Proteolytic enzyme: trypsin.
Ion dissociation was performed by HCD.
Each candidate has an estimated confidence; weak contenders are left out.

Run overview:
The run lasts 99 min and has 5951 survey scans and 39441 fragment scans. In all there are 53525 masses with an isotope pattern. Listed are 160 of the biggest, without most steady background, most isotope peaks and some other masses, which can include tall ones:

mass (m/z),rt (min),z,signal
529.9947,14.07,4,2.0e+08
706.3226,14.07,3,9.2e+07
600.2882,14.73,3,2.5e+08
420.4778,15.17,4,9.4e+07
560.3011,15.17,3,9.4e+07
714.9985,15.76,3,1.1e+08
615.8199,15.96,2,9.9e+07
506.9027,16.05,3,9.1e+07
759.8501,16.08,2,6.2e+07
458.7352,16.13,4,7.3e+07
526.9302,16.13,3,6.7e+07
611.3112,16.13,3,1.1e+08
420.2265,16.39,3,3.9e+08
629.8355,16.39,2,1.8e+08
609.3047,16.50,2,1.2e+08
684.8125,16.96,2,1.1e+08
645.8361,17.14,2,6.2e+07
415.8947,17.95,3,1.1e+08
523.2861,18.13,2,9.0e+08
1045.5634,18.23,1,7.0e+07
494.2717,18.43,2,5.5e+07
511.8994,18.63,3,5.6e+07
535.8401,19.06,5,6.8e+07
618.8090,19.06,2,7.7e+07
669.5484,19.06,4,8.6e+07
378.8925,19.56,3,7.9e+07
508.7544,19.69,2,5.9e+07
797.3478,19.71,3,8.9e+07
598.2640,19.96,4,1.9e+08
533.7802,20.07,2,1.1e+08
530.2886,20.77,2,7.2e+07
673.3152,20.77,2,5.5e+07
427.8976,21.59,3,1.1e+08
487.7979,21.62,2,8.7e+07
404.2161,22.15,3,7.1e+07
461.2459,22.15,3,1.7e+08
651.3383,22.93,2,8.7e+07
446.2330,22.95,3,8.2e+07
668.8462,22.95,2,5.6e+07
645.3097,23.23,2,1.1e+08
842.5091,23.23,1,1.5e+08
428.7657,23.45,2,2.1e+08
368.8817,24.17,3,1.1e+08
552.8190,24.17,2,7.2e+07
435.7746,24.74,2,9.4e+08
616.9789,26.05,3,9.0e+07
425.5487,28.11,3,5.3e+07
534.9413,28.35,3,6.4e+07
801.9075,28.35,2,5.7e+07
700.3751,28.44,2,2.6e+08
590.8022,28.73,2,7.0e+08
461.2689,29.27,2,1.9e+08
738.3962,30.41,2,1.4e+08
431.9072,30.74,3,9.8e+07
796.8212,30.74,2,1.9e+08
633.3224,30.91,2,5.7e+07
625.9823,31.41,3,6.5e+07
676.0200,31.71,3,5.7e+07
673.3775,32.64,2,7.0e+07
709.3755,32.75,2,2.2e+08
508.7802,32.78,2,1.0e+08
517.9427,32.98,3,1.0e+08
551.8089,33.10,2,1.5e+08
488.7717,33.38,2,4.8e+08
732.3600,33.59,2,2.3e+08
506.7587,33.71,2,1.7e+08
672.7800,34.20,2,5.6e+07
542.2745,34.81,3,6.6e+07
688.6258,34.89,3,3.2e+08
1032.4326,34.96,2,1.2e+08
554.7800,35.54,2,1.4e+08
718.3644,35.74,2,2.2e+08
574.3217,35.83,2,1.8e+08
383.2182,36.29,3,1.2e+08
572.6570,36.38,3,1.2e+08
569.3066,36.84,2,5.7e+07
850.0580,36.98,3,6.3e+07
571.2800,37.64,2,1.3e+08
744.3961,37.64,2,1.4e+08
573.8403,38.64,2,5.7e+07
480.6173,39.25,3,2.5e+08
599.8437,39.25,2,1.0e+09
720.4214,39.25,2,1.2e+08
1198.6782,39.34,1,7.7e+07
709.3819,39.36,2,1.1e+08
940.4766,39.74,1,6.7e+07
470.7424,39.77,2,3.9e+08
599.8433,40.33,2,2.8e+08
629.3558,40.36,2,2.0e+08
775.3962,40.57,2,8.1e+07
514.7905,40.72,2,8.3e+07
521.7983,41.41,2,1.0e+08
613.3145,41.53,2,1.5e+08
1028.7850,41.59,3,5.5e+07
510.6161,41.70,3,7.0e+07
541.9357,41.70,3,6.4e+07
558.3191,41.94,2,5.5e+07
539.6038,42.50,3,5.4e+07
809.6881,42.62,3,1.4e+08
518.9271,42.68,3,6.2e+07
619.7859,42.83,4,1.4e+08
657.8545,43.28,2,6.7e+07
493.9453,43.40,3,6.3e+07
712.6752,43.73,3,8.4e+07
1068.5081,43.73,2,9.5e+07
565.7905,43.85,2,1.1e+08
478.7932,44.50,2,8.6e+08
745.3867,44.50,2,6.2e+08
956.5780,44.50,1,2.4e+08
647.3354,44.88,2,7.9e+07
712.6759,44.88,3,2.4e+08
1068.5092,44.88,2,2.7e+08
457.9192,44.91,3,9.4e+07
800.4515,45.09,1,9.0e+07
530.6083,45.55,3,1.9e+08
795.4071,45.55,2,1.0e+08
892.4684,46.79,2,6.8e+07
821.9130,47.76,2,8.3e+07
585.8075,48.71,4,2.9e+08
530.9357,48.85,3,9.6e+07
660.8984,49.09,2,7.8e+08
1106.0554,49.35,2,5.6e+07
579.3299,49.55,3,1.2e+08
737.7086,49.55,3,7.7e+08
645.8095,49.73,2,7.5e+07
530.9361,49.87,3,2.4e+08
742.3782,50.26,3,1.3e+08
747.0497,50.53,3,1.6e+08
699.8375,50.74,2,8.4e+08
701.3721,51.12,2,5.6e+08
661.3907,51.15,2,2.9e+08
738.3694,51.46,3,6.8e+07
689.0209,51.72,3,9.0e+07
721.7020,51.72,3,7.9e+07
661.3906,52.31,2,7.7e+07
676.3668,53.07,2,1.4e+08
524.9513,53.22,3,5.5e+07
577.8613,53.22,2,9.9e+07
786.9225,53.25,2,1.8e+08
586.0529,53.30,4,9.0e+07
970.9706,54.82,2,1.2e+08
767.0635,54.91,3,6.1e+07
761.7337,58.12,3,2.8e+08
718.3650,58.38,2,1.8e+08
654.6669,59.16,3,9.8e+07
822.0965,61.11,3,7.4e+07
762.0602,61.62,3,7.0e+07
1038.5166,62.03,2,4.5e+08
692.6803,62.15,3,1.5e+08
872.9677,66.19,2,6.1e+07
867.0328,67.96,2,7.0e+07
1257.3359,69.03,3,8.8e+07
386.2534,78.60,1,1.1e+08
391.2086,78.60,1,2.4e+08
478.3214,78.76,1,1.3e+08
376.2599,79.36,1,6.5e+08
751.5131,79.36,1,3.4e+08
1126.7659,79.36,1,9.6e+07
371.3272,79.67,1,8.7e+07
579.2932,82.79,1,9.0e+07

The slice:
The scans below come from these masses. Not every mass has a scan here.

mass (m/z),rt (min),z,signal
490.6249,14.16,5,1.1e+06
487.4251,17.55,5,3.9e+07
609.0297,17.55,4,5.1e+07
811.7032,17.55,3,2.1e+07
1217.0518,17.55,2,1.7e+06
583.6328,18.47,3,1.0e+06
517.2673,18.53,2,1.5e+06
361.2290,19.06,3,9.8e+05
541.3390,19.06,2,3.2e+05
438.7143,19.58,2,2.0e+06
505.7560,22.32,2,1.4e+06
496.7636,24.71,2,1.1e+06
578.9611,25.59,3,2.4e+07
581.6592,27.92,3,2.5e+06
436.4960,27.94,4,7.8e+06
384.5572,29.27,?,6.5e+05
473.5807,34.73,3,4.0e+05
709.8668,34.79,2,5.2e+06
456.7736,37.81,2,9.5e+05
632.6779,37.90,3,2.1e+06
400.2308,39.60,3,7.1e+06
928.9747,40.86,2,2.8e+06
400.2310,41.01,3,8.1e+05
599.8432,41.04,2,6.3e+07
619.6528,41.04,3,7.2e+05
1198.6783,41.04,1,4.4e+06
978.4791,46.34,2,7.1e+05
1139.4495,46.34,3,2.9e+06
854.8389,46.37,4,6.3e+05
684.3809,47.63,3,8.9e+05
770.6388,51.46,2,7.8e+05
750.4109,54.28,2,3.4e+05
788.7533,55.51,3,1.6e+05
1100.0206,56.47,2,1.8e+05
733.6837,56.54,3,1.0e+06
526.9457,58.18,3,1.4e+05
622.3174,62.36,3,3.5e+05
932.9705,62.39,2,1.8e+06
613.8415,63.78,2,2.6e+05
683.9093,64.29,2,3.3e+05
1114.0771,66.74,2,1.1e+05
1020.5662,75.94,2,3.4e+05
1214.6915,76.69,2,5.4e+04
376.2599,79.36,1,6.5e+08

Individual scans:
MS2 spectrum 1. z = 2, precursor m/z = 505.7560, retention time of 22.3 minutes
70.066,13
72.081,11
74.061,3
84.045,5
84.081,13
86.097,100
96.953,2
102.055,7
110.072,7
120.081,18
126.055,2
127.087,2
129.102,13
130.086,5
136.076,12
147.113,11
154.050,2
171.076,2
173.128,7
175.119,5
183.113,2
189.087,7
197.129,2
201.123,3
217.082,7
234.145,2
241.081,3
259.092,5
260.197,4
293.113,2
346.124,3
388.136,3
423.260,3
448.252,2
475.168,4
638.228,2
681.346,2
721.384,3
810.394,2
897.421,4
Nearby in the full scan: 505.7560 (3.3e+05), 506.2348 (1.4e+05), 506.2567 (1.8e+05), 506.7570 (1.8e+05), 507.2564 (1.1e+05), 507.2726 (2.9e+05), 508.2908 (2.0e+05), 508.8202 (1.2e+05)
Candidate: ISEEEYIK
ID confidence: 0.99
Peak identities: 147.113 = y1, 260.197 = y2, 423.260 = y3, 681.346 = y5, 810.394 = y6, 897.421 = y7, 201.123 = b2, 129.102 = y1-H2O, 130.086 = y1-NH3, 183.113 = b2-H2O, 173.128 = a2, 189.087 = int. SE-CO, 217.082 = int. SE, 241.081 = int. EE-H2O, 259.092 = int. EE, 293.113 = int. EY, 346.124 = int. SEE, 388.136 = int. EEE, 475.168 = int. SEEE, 84.045 = imm. E-H2O, 84.081 = imm. K-NH3, 86.097 = imm. L/I, 102.055 = imm. E, 136.076 = imm. Y

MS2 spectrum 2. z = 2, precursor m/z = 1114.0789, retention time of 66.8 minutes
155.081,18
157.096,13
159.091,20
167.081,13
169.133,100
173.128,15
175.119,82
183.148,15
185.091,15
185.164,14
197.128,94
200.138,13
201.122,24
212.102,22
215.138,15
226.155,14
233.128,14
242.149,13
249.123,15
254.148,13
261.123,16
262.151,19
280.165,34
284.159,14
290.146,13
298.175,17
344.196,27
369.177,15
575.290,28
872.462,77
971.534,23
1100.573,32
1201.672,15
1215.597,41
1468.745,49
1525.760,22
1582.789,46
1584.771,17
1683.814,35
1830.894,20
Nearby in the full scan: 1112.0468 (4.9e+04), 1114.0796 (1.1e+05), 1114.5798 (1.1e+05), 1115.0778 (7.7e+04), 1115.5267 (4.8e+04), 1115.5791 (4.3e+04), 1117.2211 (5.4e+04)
Candidate: LSPVFTGGPGVDEVPSIWVDR
ID confidence: 0.99
Peak identities: 175.119 = y1, 290.146 = y2, 575.290 = y4, 872.462 = y7, 971.534 = y8, 1100.573 = y9, 1215.597 = y10, 1468.745 = y13, 1525.760 = y14, 1582.789 = y15, 1683.814 = y16, 1830.894 = y17, 201.122 = b2, 298.175 = b3, 280.165 = b3-H2O, 173.128 = a2, 155.081 = int. GP, 157.096 = int. GV, 167.081 = int. SP-H2O, 169.133 = int. PV-CO, 185.091 = int. SP, 197.128 = int. PV, 212.102 = int. GGP, 249.123 = int. FT, 254.148 = int. PGV, 284.159 = int. SPV, 344.196 = int. PVF, 369.177 = int. PGVD, 159.091 = imm. W

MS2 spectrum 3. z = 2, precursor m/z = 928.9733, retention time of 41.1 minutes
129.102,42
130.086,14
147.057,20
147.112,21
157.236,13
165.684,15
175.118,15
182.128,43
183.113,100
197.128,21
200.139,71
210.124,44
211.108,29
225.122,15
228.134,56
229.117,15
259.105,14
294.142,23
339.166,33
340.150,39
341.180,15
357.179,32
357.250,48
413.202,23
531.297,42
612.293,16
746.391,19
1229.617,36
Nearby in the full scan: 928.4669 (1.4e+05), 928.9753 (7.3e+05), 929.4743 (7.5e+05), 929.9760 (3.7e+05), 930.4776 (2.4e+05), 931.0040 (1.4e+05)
Candidate: QVELSAPSEVASQC[Propionamide]PLK
ID confidence: 0.40
Peak identities: 147.112 = y1, 357.250 = y3, 531.297 = y4, 746.391 = y6, 1229.617 = y11, 228.134 = b2, 357.179 = b3, 129.102 = y1-H2O, 130.086 = y1-NH3, 210.124 = b2-H2O, 211.108 = b2-NH3, 339.166 = b3-H2O, 340.150 = b3-NH3, 200.139 = a2, 229.117 = int. VE, 413.202 = int. PSEV

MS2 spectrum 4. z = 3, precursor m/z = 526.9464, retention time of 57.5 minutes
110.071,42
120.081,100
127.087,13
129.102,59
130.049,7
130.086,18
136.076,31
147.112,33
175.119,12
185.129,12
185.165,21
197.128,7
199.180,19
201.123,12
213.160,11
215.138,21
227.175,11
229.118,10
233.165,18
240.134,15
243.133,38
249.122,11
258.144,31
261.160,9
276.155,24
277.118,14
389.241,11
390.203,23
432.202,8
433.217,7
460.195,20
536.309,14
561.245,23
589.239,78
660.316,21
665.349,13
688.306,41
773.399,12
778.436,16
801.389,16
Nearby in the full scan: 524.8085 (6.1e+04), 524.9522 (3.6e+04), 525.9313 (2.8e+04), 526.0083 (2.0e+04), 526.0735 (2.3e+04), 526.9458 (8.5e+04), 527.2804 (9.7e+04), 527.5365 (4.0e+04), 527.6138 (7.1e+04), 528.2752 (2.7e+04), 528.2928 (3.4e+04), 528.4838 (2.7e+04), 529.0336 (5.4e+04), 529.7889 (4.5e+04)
Candidate: RC[Propionamide]EEVLLEFIEK
ID confidence: 0.70
Peak identities: 147.112 = y1, 276.155 = y2, 389.241 = y3, 536.309 = y4, 665.349 = y5, 778.436 = y6, 460.195 = b3, 589.239 = b4, 688.306 = b5, 801.389 = b6, 129.102 = y1-H2O, 130.086 = y1-NH3, 258.144 = y2-H2O, 432.202 = a3, 561.245 = a4, 660.316 = a5, 773.399 = a6, 185.165 = int. VL-CO, 199.180 = int. LL-CO, 201.123 = int. EV-CO, 213.160 = int. VL, 215.138 = int. LE-CO, 227.175 = int. LL, 229.118 = int. EV, 233.165 = int. FI-CO, 243.133 = int. LE, 249.122 = int. EF-CO, 261.160 = int. FI, 277.118 = int. EF, 390.203 = int. LEF, 120.081 = imm. F

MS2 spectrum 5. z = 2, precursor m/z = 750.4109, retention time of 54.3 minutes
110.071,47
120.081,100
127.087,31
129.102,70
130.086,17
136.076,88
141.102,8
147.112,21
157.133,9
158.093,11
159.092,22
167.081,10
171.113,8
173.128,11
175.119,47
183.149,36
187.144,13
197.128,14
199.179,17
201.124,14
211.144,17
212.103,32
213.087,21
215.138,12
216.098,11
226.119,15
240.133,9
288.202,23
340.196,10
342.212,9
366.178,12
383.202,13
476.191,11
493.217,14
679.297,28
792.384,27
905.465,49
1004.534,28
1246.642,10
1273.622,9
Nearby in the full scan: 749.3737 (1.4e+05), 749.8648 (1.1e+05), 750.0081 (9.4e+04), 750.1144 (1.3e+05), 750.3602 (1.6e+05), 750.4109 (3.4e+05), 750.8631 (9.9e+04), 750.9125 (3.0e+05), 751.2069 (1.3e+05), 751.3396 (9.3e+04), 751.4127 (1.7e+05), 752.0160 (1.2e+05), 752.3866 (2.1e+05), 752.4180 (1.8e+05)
Candidate: LPNK[Carbamyl]VLLWC[Carbamidomethyl]GTR
ID confidence: 0.85
Peak identities: 175.119 = y1, 493.217 = y4, 679.297 = y5, 792.384 = y6, 905.465 = y7, 1004.534 = y8, 211.144 = b2, 158.093 = y1-NH3, 476.191 = y4-NH3, 183.149 = a2, 383.202 = int. PNK[Carbamyl], 159.092 = imm. W

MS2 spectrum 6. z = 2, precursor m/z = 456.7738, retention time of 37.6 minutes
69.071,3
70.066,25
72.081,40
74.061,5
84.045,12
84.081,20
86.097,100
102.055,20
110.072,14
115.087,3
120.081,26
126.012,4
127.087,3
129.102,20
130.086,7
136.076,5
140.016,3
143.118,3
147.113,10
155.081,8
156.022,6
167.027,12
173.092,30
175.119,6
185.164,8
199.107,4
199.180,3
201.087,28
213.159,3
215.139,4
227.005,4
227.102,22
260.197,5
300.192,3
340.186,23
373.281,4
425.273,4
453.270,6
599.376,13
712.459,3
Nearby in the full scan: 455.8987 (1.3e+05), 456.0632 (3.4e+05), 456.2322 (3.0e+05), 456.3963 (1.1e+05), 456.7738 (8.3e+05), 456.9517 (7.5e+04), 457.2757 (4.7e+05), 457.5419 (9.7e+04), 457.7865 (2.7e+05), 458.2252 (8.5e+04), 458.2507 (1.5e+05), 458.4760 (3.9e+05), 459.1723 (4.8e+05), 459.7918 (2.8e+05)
Candidate: AEIPELLK
ID confidence: 0.98
Peak identities: 147.113 = y1, 260.197 = y2, 373.281 = y3, 599.376 = y5, 300.192 = y5^2, 712.459 = y6, 201.087 = b2, 129.102 = y1-H2O, 130.086 = y1-NH3, 173.092 = a2, 199.107 = int. PE-CO, 227.102 = int. PE, 340.186 = int. EIP, 453.270 = int. IPEL, 70.066 = imm. P, 84.045 = imm. E-H2O, 84.081 = imm. K-NH3, 86.097 = imm. L/I, 102.055 = imm. E

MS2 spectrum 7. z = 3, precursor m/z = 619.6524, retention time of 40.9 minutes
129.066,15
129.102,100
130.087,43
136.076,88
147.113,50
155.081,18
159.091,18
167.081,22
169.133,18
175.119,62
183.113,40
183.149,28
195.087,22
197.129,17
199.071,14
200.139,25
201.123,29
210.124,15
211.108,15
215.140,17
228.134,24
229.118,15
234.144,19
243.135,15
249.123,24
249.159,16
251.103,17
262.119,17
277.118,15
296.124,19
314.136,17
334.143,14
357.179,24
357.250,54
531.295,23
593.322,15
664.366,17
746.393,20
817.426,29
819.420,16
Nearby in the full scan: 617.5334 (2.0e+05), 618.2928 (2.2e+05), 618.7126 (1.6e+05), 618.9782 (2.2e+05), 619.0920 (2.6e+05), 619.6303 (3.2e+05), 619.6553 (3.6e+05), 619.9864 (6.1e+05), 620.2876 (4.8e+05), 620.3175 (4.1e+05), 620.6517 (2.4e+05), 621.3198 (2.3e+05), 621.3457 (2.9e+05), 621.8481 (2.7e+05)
Candidate: QVELSAPSEVASQC[Propionamide]PLK
ID confidence: 0.40
Peak identities: 147.113 = y1, 357.250 = y3, 531.295 = y4, 746.393 = y6, 817.426 = y7, 228.134 = b2, 357.179 = b3, 129.102 = y1-H2O, 130.087 = y1-NH3, 210.124 = b2-H2O, 211.108 = b2-NH3, 200.139 = a2, 296.124 = int. PSE-H2O, 314.136 = int. PSE

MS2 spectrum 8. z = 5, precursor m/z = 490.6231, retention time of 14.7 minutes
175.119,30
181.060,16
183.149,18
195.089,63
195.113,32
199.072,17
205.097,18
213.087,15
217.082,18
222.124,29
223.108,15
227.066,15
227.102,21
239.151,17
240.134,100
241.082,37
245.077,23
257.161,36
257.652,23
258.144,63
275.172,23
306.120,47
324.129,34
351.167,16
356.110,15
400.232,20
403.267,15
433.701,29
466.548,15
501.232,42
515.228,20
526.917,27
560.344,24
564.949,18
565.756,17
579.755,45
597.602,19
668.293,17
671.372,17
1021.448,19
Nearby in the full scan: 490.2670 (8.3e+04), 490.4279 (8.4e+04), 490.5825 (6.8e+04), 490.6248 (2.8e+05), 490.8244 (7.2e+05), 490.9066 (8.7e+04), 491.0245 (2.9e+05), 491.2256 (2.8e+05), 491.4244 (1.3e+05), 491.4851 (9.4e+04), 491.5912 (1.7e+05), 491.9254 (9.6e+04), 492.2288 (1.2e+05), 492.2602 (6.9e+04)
Candidate: HGEW[Oxidation]RPSYEKEEDEEEKQK
ID confidence: 0.35
Peak identities: 275.172 = y2, 403.267 = y3, 195.089 = b2, 324.129 = b3, 433.701 = b7^2, 515.228 = b8^2, 579.755 = b9^2, 257.161 = y2-H2O, 258.144 = y2-NH3, 257.652 = y4-H2O^2, 306.120 = b3-H2O

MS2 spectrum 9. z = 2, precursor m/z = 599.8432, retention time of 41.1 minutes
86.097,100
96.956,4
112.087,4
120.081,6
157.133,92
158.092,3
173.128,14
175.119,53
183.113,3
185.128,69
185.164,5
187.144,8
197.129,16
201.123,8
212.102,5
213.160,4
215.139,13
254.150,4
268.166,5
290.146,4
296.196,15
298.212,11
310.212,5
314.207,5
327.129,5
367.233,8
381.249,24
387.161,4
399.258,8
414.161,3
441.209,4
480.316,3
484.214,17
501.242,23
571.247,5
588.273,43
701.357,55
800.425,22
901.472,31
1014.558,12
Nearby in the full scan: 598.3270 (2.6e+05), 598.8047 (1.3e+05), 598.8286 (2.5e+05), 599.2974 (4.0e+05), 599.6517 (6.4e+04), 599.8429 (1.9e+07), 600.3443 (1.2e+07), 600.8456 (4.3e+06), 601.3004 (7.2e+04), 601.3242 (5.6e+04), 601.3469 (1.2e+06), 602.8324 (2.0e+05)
Candidate: AILTVLSPNDR
ID confidence: 0.99
Peak identities: 175.119 = y1, 290.146 = y2, 501.242 = y4, 588.273 = y5, 701.357 = y6, 800.425 = y7, 901.472 = y8, 1014.558 = y9, 185.128 = b2, 298.212 = b3, 399.258 = b4, 158.092 = y1-NH3, 387.161 = y3-NH3, 484.214 = y4-NH3, 571.247 = y5-NH3, 381.249 = b4-H2O, 480.316 = b5-H2O, 157.133 = a2, 173.128 = int. TV-CO, 183.113 = int. TV-H2O, 185.164 = int. VL-CO, 187.144 = int. LT-CO, 197.129 = int. LT-H2O, 201.123 = int. TV, 212.102 = int. PN, 213.160 = int. VL, 215.139 = int. LT, 296.196 = int. LTV-H2O, 314.207 = int. LTV, 327.129 = int. PND, 414.161 = int. SPND, 86.097 = imm. L/I, 112.087 = imm. R-NH3

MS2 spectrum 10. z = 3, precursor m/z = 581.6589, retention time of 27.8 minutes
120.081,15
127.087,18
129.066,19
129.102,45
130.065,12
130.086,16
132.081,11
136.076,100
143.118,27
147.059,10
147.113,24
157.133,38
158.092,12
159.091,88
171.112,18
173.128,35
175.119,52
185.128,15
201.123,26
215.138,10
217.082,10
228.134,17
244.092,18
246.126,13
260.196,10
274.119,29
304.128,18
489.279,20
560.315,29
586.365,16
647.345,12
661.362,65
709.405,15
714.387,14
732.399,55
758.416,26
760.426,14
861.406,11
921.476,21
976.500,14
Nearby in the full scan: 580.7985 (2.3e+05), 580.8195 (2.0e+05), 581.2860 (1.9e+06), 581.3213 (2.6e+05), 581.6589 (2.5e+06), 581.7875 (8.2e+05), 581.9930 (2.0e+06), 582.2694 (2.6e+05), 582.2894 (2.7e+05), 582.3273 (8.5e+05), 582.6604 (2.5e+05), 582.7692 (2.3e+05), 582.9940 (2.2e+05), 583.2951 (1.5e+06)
Candidate: C[Propionamide]VKPPIIYGDVSRPK
ID confidence: 0.40
Peak identities: 147.113 = y1, 586.365 = y5, 758.416 = y7, 921.476 = y8, 274.119 = b2, 709.405 = b6, 129.102 = y1-H2O, 130.086 = y1-NH3, 147.059 = a1, 246.126 = a2, 136.076 = imm. Y

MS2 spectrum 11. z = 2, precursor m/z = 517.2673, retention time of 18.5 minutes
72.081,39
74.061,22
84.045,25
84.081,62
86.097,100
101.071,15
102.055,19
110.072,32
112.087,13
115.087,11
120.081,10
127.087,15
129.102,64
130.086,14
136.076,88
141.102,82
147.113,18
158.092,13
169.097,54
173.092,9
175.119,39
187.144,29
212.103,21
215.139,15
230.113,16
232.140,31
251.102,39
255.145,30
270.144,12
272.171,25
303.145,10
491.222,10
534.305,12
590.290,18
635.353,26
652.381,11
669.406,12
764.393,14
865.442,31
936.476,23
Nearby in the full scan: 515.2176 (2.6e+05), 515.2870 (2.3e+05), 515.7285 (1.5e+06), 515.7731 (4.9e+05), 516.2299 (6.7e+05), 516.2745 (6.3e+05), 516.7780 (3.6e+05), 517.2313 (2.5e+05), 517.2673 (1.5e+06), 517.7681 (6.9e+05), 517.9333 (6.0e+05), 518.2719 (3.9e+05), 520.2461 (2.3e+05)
Candidate: PATETYVPR
ID confidence: 0.99
Peak identities: 175.119 = y1, 272.171 = y2, 534.305 = y4, 635.353 = y5, 764.393 = y6, 865.442 = y7, 936.476 = y8, 169.097 = b2, 270.144 = b3, 158.092 = y1-NH3, 255.145 = y2-NH3, 141.102 = a2, 173.092 = int. AT, 72.081 = imm. V, 74.061 = imm. T, 84.045 = imm. E-H2O, 102.055 = imm. E, 112.087 = imm. R-NH3, 136.076 = imm. Y

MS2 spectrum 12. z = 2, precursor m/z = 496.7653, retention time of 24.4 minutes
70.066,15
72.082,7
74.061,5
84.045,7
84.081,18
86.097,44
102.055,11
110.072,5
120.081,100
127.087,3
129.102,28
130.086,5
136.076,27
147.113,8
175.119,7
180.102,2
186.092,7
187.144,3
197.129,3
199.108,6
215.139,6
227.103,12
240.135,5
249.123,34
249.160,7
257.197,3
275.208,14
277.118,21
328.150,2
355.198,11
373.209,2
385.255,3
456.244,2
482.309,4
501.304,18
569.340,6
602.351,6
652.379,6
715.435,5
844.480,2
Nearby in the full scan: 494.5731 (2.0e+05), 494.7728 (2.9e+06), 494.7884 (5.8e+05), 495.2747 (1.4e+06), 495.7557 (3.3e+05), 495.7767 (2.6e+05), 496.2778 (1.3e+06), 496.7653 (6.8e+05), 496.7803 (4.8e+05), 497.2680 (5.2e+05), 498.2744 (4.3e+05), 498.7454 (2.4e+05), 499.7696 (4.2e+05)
Candidate: YLM[Oxidation]SPPIR
ID confidence: 0.98
Peak identities: 175.119 = y1, 385.255 = y3, 482.309 = y4, 569.340 = y5, 652.379 = y6-CH4SO, 249.160 = a2, 70.066 = imm. P, 86.097 = imm. L/I, 136.076 = imm. Y

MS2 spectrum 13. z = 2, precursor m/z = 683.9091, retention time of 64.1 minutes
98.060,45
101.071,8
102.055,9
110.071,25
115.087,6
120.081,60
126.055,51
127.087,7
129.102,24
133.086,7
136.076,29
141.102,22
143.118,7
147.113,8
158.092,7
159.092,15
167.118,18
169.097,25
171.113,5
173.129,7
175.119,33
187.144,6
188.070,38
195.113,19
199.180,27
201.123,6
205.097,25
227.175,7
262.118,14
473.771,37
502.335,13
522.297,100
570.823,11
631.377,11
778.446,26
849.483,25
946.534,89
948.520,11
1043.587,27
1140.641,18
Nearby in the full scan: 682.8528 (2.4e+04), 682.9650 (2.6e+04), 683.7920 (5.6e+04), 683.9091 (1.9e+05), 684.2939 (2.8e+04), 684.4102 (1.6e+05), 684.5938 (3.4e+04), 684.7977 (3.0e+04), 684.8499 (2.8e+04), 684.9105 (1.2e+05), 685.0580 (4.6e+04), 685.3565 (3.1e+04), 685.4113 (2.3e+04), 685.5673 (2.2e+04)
Candidate: LIPPPAFETLLR
ID confidence: 0.99
Peak identities: 175.119 = y1, 502.335 = y4, 631.377 = y5, 778.446 = y6, 849.483 = y7, 946.534 = y8, 473.771 = y8^2, 1043.587 = y9, 522.297 = y9^2, 1140.641 = y10, 570.823 = y10^2, 227.175 = b2, 158.092 = y1-NH3, 948.520 = b9-H2O, 199.180 = a2, 141.102 = int. PA-CO, 167.118 = int. PP-CO, 169.097 = int. PA, 195.113 = int. PP, 102.055 = imm. E, 120.081 = imm. F

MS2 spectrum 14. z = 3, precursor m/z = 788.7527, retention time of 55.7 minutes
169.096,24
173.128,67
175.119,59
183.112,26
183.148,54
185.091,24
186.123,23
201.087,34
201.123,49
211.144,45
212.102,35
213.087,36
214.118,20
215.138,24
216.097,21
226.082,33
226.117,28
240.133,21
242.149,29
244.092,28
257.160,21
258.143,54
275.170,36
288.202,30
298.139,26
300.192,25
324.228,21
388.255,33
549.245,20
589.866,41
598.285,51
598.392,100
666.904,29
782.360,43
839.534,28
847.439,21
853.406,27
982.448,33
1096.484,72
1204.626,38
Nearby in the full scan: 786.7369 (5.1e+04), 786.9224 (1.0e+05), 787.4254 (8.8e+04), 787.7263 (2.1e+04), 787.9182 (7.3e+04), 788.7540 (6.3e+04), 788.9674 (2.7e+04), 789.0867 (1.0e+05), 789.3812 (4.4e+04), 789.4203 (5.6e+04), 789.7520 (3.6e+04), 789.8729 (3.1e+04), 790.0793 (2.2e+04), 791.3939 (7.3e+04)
Candidate: VPAEQQEAENVAASTGALPILQK
ID confidence: 0.90
Peak identities: 275.170 = y2, 388.255 = y3, 598.392 = y5, 839.534 = y8, 782.360 = b7, 853.406 = b8, 982.448 = b9, 1096.484 = b10, 257.160 = y2-H2O, 258.143 = y2-NH3, 242.149 = int. VAA, 298.139 = int. PAE, 324.228 = int. LPI

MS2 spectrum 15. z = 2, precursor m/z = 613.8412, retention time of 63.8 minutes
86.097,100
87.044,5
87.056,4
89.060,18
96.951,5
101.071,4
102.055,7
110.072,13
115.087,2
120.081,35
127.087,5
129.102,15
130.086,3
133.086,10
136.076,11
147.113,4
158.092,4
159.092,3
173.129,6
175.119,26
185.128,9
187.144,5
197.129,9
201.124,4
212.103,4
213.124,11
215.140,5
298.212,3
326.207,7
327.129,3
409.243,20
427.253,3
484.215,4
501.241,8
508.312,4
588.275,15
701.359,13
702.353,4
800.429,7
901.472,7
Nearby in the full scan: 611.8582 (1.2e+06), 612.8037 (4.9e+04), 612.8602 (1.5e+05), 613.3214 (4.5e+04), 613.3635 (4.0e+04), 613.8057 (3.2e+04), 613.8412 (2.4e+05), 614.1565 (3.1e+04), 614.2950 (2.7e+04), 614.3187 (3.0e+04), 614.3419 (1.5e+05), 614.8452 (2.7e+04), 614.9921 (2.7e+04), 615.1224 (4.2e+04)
Against scan 9, the neutral mass is about 28.00 Da heavier. Recurring here: scan 9's y1, y4, y5, y6, y7 and y8. Shifted by that mass: that scan's b2 to 213.124, b3 to 326.207, b4 to 427.253.
Candidate: [Formyl]-AILTVLSPNDR
ID confidence: 0.85
Peak identities: 175.119 = y1, 501.241 = y4, 588.275 = y5, 701.359 = y6, 800.429 = y7, 901.472 = y8, 213.124 = b2, 326.207 = b3, 427.253 = b4, 158.092 = y1-NH3, 484.215 = y4-NH3, 409.243 = b4-H2O, 508.312 = b5-H2O, 185.128 = a2, 298.212 = a3, 173.129 = int. TV-CO, 187.144 = int. LT-CO, 197.129 = int. LT-H2O, 201.124 = int. TV, 212.103 = int. PN, 215.140 = int. LT, 327.129 = int. PND, 86.097 = imm. L/I, 87.056 = imm. N

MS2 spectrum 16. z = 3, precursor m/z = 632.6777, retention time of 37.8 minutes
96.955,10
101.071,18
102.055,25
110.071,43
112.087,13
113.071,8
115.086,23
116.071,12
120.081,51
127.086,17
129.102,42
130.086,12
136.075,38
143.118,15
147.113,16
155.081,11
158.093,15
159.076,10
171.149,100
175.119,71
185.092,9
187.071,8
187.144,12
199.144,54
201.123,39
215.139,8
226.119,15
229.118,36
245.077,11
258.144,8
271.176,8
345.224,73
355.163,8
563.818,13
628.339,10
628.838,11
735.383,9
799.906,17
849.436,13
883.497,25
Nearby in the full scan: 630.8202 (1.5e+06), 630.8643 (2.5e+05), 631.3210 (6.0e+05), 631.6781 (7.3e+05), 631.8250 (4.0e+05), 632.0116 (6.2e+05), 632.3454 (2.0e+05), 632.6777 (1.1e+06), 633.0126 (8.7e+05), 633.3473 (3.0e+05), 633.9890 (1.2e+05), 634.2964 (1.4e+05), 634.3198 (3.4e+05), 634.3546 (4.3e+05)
Candidate: VVVEVDESRPGVVADGLR
ID confidence: 0.90
Peak identities: 175.119 = y1, 345.224 = y3, 883.497 = y9, 563.818 = y11^2, 628.339 = y12^2, 735.383 = y14^2, 799.906 = y15^2, 849.436 = y16^2, 199.144 = b2, 158.093 = y1-NH3, 271.176 = y2-NH3, 171.149 = a2, 127.086 = int. PG-CO, 155.081 = int. PG, 159.076 = int. AD-CO, 187.071 = int. AD, 201.123 = int. VE-CO, 229.118 = int. VE, 245.077 = int. DE, 102.055 = imm. E, 112.087 = imm. R-NH3, 628.838 = y12^2 13C

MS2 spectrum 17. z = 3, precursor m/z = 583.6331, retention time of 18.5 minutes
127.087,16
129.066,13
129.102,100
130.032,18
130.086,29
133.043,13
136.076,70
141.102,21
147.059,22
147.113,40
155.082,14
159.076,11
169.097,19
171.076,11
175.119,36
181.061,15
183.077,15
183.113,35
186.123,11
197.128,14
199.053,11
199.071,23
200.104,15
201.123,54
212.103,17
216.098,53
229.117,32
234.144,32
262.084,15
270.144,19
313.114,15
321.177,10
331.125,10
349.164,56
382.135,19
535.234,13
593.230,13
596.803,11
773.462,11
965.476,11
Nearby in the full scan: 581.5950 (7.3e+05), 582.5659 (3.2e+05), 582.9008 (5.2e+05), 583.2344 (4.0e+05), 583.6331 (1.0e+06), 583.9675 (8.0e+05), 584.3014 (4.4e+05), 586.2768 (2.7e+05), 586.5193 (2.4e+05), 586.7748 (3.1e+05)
Candidate: LDSQIYGDHTSK[Carbamidomethyl]ISK
ID confidence: 0.20
Not ruled out: LDSQIYGDH[Carbamidomethyl]TSKISK (0.15)
Positional isomers that this scan does not fully resolve.
Peak identities, assuming the first: 147.113 = y1, 234.144 = y2, 596.803 = y10^2, 229.117 = b2, 129.102 = y1-H2O, 130.086 = y1-NH3, 201.123 = a2, 313.114 = int. DSQ-H2O, 331.125 = int. DSQ, 136.076 = imm. Y

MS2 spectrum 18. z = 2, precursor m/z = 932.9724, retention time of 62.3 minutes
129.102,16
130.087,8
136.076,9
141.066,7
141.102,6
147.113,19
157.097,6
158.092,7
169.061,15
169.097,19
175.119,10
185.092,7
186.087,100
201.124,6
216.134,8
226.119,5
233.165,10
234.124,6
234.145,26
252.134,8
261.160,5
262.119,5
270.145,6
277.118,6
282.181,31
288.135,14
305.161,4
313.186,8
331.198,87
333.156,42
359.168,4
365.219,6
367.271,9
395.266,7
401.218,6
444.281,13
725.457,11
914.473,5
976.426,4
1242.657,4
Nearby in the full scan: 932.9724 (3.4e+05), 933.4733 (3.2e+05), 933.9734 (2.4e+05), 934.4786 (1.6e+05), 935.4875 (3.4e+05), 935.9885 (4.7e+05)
Candidate: ANFLSSEDFEPALIPSK
ID confidence: 0.90
Peak identities: 147.113 = y1, 234.145 = y2, 331.198 = y3, 444.281 = y4, 725.457 = y7, 186.087 = b2, 333.156 = b3, 129.102 = y1-H2O, 130.087 = y1-NH3, 216.134 = y2-H2O, 313.186 = y3-H2O, 169.061 = b2-NH3, 158.092 = a2, 305.161 = a3, 141.102 = int. PA-CO, 157.097 = int. PS-CO, 169.097 = int. PA, 185.092 = int. PS, 201.124 = int. LS, 233.165 = int. FL-CO, 234.124 = int. NF-CO, 261.160 = int. FL, 262.119 = int. NF, 277.118 = int. FE, 282.181 = int. PAL, 395.266 = int. PALI

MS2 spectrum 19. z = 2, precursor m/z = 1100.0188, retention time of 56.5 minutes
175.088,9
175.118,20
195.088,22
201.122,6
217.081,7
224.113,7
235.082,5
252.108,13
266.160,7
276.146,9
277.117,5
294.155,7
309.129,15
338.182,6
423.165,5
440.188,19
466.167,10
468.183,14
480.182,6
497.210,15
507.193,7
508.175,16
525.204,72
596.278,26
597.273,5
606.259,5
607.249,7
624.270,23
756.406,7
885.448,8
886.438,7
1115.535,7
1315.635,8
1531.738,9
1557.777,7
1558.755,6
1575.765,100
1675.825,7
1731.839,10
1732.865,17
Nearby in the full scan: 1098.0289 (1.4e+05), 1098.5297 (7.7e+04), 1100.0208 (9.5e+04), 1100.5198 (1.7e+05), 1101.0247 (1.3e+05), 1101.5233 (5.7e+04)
Candidate: SENHGVPYSLTEEFATVYR
ID confidence: 0.99
Peak identities: 175.118 = y1, 338.182 = y2, 756.406 = y6, 885.448 = y7, 1115.535 = y9, 1315.635 = y11, 1575.765 = y13, 1731.839 = y15, 217.081 = b2, 468.183 = b4, 525.204 = b5, 624.270 = b6, 1558.755 = y13-NH3, 507.193 = b5-H2O, 508.175 = b5-NH3, 606.259 = b6-H2O, 607.249 = b6-NH3, 440.188 = a4, 497.210 = a5, 596.278 = a6, 195.088 = int. HG, 201.122 = int. SL, 224.113 = int. NH-CO, 252.108 = int. NH, 277.117 = int. EF, 294.155 = int. HGV, 309.129 = int. NHG

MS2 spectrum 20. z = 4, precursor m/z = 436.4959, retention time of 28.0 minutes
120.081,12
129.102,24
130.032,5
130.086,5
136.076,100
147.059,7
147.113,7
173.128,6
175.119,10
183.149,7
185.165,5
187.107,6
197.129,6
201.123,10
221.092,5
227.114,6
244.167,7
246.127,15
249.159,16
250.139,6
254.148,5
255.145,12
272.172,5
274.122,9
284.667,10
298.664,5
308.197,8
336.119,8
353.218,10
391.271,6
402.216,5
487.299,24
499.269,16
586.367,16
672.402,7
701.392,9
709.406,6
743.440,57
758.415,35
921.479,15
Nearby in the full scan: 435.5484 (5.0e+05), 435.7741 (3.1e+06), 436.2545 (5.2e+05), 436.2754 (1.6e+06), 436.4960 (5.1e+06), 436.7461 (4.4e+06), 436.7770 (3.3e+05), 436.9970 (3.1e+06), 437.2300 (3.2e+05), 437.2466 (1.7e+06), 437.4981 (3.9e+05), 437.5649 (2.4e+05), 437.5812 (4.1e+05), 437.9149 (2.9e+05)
Candidate: C[Propionamide]VKPPIIYGDVSRPK
ID confidence: 0.75
Peak identities: 147.113 = y1, 244.167 = y2, 487.299 = y4, 586.367 = y5, 701.392 = y6, 758.415 = y7, 921.479 = y8, 274.122 = b2, 402.216 = b3, 499.269 = b4, 250.139 = b4^2, 298.664 = b5^2, 709.406 = b6, 129.102 = y1-H2O, 130.086 = y1-NH3, 147.059 = a1, 246.127 = a2, 187.107 = int. VS, 221.092 = int. YG, 308.197 = int. PPI, 336.119 = int. YGD, 136.076 = imm. Y

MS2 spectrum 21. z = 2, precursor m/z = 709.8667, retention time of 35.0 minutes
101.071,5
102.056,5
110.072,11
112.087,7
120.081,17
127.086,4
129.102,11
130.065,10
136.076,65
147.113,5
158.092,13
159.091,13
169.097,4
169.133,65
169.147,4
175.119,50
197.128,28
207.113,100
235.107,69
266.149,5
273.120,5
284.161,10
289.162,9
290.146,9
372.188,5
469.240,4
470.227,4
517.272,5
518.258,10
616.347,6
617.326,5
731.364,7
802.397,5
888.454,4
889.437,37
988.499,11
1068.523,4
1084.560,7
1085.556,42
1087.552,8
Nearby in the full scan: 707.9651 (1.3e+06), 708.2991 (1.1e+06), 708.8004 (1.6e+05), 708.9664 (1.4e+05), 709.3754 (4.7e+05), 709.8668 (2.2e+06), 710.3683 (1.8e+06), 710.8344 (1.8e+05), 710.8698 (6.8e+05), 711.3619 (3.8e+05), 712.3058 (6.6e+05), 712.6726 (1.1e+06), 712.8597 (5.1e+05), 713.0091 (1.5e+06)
Candidate: AYVPVSANVVEN[Deamidated]R
ID confidence: 0.85
Not ruled out: AYVPVSAN[Deamidated]VVENR (0.15)
Positional isomers that this scan does not fully resolve.
Peak identities, assuming the first: 175.119 = y1, 290.146 = y2, 518.258 = y4, 731.364 = y6, 889.437 = y8, 988.499 = y9, 1085.556 = y10, 235.107 = b2, 617.326 = b6, 802.397 = b8, 158.092 = y1-NH3, 273.120 = y2-NH3, 1068.523 = y10-NH3, 207.113 = a2, 169.133 = int. VP-CO, 197.128 = int. VP, 266.149 = int. PVS-H2O, 284.161 = int. PVS, 372.188 = int. VSAN, 469.240 = int. PVSAN, 102.056 = imm. E, 112.087 = imm. R-NH3, 136.076 = imm. Y

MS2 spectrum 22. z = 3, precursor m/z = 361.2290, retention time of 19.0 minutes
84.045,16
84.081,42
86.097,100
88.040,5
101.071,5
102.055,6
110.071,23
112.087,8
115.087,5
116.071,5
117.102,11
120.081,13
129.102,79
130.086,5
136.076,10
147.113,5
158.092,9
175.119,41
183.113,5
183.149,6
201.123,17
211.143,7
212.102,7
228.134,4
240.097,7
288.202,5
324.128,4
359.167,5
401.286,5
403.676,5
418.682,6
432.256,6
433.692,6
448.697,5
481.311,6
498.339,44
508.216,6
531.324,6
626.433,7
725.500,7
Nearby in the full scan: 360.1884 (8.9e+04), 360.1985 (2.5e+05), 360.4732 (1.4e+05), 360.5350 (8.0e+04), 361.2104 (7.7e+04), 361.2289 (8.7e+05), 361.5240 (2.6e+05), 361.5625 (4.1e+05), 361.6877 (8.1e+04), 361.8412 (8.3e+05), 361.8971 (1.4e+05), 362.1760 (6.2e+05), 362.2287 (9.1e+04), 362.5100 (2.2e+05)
Candidate: VQEVKPLIR
ID confidence: 0.99
Peak identities: 175.119 = y1, 288.202 = y2, 401.286 = y3, 498.339 = y4, 626.433 = y5, 725.500 = y6, 228.134 = b2, 158.092 = y1-NH3, 481.311 = y4-NH3, 183.149 = int. PL-CO, 211.143 = int. PL, 84.045 = imm. E-H2O, 84.081 = imm. K-NH3, 86.097 = imm. L/I, 101.071 = imm. Q, 102.055 = imm. E, 112.087 = imm. R-NH3

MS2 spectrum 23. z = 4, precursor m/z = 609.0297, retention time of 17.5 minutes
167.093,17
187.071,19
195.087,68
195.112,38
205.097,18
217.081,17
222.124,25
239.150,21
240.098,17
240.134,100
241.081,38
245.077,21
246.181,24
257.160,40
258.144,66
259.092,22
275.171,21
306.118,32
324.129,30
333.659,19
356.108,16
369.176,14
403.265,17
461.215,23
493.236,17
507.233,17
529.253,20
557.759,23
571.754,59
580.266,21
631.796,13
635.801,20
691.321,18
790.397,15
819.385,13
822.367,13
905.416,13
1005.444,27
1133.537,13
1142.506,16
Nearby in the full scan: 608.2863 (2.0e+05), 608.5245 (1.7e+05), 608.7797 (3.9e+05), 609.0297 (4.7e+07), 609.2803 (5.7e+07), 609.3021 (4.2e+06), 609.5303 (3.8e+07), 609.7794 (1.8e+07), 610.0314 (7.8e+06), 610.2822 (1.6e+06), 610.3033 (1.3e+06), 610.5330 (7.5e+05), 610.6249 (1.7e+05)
Candidate: HGEWRPSYEKEEDEEEKQK
ID confidence: 0.99
Peak identities: 275.171 = y2, 403.265 = y3, 790.397 = y6, 905.416 = y7, 195.087 = b2, 324.129 = b3, 333.659 = b5^2, 507.233 = b8^2, 1142.506 = b9, 571.754 = b9^2, 635.801 = b10^2, 257.160 = y2-H2O, 258.144 = y2-NH3, 306.118 = b3-H2O, 691.321 = b11-H2O^2, 167.093 = a2, 187.071 = int. GE, 217.081 = int. ED-CO, 241.081 = int. EE-H2O, 245.077 = int. ED, 259.092 = int. EE, 529.253 = int. GEWR

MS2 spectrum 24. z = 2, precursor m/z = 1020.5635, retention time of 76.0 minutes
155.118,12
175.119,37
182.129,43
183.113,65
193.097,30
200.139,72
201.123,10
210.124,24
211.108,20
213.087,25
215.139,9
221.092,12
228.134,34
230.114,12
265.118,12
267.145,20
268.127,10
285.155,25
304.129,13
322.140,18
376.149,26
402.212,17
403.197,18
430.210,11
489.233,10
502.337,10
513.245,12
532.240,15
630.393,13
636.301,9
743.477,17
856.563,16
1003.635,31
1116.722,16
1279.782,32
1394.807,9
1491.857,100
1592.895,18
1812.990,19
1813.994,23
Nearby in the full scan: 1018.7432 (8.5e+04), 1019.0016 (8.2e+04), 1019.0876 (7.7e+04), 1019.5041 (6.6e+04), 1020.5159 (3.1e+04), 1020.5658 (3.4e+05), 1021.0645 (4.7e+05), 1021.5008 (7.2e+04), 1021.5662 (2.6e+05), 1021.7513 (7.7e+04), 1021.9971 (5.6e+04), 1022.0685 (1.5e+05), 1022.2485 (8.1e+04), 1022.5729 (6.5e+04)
Candidate: QVGYTPDYLFLLQTILR
ID confidence: 0.99
Peak identities: 175.119 = y1, 502.337 = y4, 630.393 = y5, 743.477 = y6, 856.563 = y7, 1003.635 = y8, 1116.722 = y9, 1279.782 = y10, 1394.807 = y11, 1491.857 = y12, 1592.895 = y13, 1812.990 = y15, 228.134 = b2, 285.155 = b3, 210.124 = b2-H2O, 211.108 = b2-NH3, 267.145 = b3-H2O, 268.127 = b3-NH3, 430.210 = b4-H2O, 532.240 = b5-NH3, 200.139 = a2, 193.097 = int. GY-CO, 213.087 = int. PD, 215.139 = int. TI, 221.092 = int. GY, 230.114 = int. QT, 265.118 = int. YT, 304.129 = int. GYT-H2O, 322.140 = int. GYT, 376.149 = int. PDY, 489.233 = int. PDYL, 636.301 = int. PDYLF, 1813.994 = y15 13C

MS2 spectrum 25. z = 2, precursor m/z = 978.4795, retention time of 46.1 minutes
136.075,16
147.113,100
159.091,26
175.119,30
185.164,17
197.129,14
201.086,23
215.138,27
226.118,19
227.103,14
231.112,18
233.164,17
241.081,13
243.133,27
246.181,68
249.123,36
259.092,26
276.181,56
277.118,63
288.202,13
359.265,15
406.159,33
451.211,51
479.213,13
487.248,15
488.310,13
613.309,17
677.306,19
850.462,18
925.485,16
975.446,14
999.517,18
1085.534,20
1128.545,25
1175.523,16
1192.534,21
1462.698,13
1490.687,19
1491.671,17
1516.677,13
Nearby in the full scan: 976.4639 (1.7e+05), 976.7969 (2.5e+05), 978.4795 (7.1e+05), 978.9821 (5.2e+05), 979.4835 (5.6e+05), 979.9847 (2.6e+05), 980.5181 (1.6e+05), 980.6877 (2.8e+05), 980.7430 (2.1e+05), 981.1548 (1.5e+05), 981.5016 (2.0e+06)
Candidate: RFM[Oxidation]PEK[Carbamyl]GSAEFEELVK
ID confidence: 0.35
Peak identities: 147.113 = y1, 246.181 = y2, 359.265 = y3, 488.310 = y4, 451.211 = b3, 677.306 = b5, 1192.534 = b10, 613.309 = b5-CH4SO, 1128.545 = b10-CH4SO, 1175.523 = b10-NH3, 276.181 = a2, 406.159 = int. EFE

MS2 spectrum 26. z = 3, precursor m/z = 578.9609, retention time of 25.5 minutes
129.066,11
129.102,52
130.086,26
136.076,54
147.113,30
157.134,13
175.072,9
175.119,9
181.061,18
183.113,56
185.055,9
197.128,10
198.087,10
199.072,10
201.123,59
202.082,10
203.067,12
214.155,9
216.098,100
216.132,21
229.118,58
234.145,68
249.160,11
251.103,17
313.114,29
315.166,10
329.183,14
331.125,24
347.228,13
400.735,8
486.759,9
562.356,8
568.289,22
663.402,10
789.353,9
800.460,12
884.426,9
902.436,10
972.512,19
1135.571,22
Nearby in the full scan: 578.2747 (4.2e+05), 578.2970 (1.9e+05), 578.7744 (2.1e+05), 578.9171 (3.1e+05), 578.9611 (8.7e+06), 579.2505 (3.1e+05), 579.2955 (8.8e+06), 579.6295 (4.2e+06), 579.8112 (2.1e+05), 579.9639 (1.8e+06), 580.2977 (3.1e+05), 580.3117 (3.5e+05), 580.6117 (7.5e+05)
Candidate: no peptide assigned

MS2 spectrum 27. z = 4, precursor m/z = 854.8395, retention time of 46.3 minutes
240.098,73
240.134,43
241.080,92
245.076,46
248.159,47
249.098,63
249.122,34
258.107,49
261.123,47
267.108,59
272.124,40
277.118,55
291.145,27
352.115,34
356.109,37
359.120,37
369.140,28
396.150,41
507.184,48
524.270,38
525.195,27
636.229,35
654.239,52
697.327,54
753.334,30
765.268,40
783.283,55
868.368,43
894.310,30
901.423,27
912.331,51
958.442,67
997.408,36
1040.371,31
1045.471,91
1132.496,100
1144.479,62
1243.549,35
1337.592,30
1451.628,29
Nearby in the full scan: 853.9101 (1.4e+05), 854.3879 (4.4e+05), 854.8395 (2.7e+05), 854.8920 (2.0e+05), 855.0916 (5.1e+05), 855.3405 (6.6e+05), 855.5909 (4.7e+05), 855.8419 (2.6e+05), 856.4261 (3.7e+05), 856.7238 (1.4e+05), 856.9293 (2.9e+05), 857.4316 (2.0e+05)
Candidate: EHEEEEEQEQEEDENPYVFEDNDFETK
ID confidence: 0.99
Peak identities: 248.159 = y2, 524.270 = y4, 753.334 = y6, 868.368 = y7, 997.408 = y8, 1144.479 = y9, 1243.549 = y10, 267.108 = b2, 396.150 = b3, 525.195 = b4, 654.239 = b5, 783.283 = b6, 912.331 = b7, 1040.371 = b8, 249.098 = b2-H2O, 507.184 = b4-H2O, 636.229 = b5-H2O, 765.268 = b6-H2O, 894.310 = b7-H2O, 240.098 = int. EQ-H2O, 245.076 = int. ED, 249.122 = int. FE-CO, 258.107 = int. EQ, 261.123 = int. PY, 277.118 = int. FE, 359.120 = int. DEN
Probably co-isolated: GSLGGGFSSGGFSGGSFSR (2+, m/z 854.39): 697.327 = y7, 958.442 = y10, 1045.471 = y11, 1132.496 = y12

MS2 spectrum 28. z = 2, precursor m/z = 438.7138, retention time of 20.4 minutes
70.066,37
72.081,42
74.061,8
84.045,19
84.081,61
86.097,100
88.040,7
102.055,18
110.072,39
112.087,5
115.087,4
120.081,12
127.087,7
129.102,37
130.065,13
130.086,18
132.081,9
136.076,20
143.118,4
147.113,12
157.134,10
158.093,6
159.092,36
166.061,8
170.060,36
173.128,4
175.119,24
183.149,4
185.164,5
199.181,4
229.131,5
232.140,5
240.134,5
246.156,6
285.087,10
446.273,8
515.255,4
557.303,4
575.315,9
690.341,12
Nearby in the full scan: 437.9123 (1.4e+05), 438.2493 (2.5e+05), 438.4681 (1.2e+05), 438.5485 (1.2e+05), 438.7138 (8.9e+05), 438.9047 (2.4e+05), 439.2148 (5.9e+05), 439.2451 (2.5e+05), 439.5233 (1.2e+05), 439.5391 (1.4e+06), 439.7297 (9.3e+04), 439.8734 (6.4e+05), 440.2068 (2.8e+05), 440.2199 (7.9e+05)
Candidate: WDETVAR
ID confidence: 0.99
Peak identities: 175.119 = y1, 246.156 = y2, 446.273 = y4, 575.315 = y5, 690.341 = y6, 158.093 = y1-NH3, 229.131 = y2-NH3, 557.303 = y5-H2O, 72.081 = imm. V, 74.061 = imm. T, 84.045 = imm. E-H2O, 88.040 = imm. D, 102.055 = imm. E, 112.087 = imm. R-NH3, 159.092 = imm. W

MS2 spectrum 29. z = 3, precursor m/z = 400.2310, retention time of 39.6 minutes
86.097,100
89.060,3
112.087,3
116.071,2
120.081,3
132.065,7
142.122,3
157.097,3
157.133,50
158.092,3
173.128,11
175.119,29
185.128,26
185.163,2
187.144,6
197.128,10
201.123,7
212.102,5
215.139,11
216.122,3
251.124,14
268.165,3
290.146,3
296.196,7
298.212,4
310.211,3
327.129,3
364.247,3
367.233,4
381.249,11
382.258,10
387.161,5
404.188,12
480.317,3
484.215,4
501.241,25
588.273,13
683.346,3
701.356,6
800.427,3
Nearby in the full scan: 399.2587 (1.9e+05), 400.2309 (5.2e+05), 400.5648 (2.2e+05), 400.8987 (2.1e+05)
Same neutral mass as scan 9, at another charge, but 2 min earlier. Recurring here: scan 9's b2, b3, y1, y2, y4, y5, y6 and y7.
Candidate: AILTVLSPNDR
ID confidence: 0.99
Peak identities: 175.119 = y1, 290.146 = y2, 404.188 = y3, 501.241 = y4, 251.124 = y4^2, 588.273 = y5, 701.356 = y6, 800.427 = y7, 185.128 = b2, 298.212 = b3, 158.092 = y1-NH3, 387.161 = y3-NH3, 484.215 = y4-NH3, 683.346 = y6-H2O, 381.249 = b4-H2O, 480.317 = b5-H2O, 157.133 = a2, 173.128 = int. TV-CO, 187.144 = int. LT-CO, 197.128 = int. LT-H2O, 201.123 = int. TV, 212.102 = int. PN, 215.139 = int. LT, 327.129 = int. PND, 86.097 = imm. L/I, 112.087 = imm. R-NH3

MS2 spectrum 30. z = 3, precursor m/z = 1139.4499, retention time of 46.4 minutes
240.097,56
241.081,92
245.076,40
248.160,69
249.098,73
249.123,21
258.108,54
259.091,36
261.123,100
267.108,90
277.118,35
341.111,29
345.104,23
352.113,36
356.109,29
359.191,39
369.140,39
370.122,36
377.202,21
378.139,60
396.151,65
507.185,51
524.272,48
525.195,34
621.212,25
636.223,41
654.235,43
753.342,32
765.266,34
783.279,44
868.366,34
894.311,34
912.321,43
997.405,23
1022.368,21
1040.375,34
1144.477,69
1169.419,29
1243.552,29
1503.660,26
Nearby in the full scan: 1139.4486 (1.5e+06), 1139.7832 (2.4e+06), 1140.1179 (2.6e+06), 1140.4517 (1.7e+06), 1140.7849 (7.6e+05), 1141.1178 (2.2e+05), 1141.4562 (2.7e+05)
The same neutral mass as scan 27, at another charge and at about the same time. The peaks in common include scan 27's b8, y2, y4, y6, y7, y8, y9 and y10.
Candidate: EHEEEEEQEQEEDENPYVFEDNDFETK
ID confidence: 0.99
Peak identities: 248.160 = y2, 377.202 = y3, 524.272 = y4, 753.342 = y6, 868.366 = y7, 997.405 = y8, 1144.477 = y9, 1243.552 = y10, 1503.660 = y12, 267.108 = b2, 396.151 = b3, 525.195 = b4, 654.235 = b5, 783.279 = b6, 912.321 = b7, 1040.375 = b8, 1169.419 = b9, 359.191 = y3-H2O, 249.098 = b2-H2O, 378.139 = b3-H2O, 507.185 = b4-H2O, 636.223 = b5-H2O, 765.266 = b6-H2O, 894.311 = b7-H2O, 1022.368 = b8-H2O, 240.097 = int. EQ-H2O, 241.081 = int. EE-H2O, 245.076 = int. ED, 249.123 = int. FE-CO, 258.108 = int. EQ, 259.091 = int. EE, 261.123 = int. PY, 277.118 = int. FE, 345.104 = int. DND

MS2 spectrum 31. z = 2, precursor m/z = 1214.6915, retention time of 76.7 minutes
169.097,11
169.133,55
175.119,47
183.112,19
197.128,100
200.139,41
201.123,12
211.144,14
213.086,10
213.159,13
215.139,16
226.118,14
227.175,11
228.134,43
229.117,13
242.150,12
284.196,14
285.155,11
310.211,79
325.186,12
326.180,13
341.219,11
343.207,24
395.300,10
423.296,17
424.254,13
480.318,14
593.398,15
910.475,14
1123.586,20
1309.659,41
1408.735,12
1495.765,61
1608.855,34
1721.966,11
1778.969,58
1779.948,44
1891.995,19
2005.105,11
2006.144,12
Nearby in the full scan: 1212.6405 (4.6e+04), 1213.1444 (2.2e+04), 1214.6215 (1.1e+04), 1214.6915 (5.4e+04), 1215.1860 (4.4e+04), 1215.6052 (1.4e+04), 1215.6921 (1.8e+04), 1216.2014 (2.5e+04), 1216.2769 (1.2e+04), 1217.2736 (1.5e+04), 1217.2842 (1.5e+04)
Candidate: NIPVLLGLLSVWNVSFLGYPAR
ID confidence: 0.99
Peak identities: 175.119 = y1, 343.207 = y3, 910.475 = y8, 1123.586 = y10, 1309.659 = y11, 1408.735 = y12, 1495.765 = y13, 1608.855 = y14, 1778.969 = y16, 2005.105 = y18, 228.134 = b2, 325.186 = b3, 424.254 = b4, 326.180 = y3-NH3, 200.139 = a2, 169.097 = int. PA, 169.133 = int. PV-CO, 183.112 = int. LS-H2O, 197.128 = int. PV, 201.123 = int. LS, 211.144 = int. IP, 213.159 = int. VL, 227.175 = int. LL, 284.196 = int. LLG, 310.211 = int. IPV, 423.296 = int. IPVL, 480.318 = int. PVLLG, 593.398 = int. PVLLGL

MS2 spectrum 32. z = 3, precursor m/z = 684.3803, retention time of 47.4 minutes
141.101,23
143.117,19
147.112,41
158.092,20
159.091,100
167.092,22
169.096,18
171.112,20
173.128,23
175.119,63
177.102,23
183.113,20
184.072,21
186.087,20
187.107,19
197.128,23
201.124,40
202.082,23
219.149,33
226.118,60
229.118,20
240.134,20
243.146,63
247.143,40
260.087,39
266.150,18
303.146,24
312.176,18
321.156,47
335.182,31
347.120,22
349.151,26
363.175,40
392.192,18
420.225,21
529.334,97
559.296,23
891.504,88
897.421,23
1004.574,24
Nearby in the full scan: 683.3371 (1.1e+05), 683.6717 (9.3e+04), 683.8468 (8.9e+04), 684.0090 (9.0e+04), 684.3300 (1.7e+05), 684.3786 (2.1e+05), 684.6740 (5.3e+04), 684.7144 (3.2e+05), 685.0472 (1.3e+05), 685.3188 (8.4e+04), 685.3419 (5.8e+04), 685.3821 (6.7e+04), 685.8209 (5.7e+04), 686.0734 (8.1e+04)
Candidate: AK[Carbamyl]LSSGDVFVIPAGHPVSVK
ID confidence: 0.40
Peak identities: 147.112 = y1, 529.334 = y5, 891.504 = y9, 243.146 = b2, 226.118 = b2-NH3, 260.087 = int. SGD, 347.120 = int. SSGD, 363.175 = int. PAGH, 559.296 = int. PAGHPV

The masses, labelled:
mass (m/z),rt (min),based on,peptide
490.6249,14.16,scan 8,HGEW[Oxidation]RPSYEKEEDEEEKQK (only a guess)
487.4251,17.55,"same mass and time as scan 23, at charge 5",HGEWRPSYEKEEDEEEKQK
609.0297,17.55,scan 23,HGEWRPSYEKEEDEEEKQK
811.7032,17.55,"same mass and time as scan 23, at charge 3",HGEWRPSYEKEEDEEEKQK
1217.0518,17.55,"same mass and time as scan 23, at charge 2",HGEWRPSYEKEEDEEEKQK
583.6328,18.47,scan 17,LDSQIYGDHTSK[Carbamidomethyl]ISK (only a guess)
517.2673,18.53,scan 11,PATETYVPR
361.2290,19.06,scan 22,VQEVKPLIR
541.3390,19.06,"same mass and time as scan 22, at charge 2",VQEVKPLIR
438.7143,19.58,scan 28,WDETVAR
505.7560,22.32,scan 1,ISEEEYIK
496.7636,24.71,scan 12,YLM[Oxidation]SPPIR
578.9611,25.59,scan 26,no label
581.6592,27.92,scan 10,C[Propionamide]VKPPIIYGDVSRPK (only a guess)
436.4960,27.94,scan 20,C[Propionamide]VKPPIIYGDVSRPK (uncertain)
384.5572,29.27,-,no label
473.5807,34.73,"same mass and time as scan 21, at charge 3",AYVPVSANVVEN[Deamidated]R (site uncertain)
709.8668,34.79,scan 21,AYVPVSANVVEN[Deamidated]R (site uncertain)
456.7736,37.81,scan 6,AEIPELLK
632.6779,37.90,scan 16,VVVEVDESRPGVVADGLR
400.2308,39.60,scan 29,AILTVLSPNDR
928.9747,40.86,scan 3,QVELSAPSEVASQC[Propionamide]PLK (only a guess)
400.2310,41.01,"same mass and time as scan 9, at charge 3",AILTVLSPNDR
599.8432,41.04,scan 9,AILTVLSPNDR
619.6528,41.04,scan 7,QVELSAPSEVASQC[Propionamide]PLK (only a guess)
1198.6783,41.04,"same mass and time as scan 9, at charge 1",AILTVLSPNDR
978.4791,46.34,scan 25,RFM[Oxidation]PEK[Carbamyl]GSAEFEELVK (only a guess)
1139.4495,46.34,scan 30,EHEEEEEQEQEEDENPYVFEDNDFETK
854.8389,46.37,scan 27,EHEEEEEQEQEEDENPYVFEDNDFETK
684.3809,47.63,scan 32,AK[Carbamyl]LSSGDVFVIPAGHPVSVK (only a guess)
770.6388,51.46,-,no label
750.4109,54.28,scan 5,LPNK[Carbamyl]VLLWC[Carbamidomethyl]GTR
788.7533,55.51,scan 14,VPAEQQEAENVAASTGALPILQK
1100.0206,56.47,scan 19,SENHGVPYSLTEEFATVYR
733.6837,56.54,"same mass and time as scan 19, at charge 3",SENHGVPYSLTEEFATVYR
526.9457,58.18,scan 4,RC[Propionamide]EEVLLEFIEK (uncertain)
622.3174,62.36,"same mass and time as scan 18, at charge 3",ANFLSSEDFEPALIPSK
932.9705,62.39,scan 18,ANFLSSEDFEPALIPSK
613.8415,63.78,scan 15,[Formyl]-AILTVLSPNDR
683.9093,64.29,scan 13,LIPPPAFETLLR
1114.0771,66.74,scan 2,LSPVFTGGPGVDEVPSIWVDR
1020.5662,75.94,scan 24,QVGYTPDYLFLLQTILR
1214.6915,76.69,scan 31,NIPVLLGLLSVWNVSFLGYPAR
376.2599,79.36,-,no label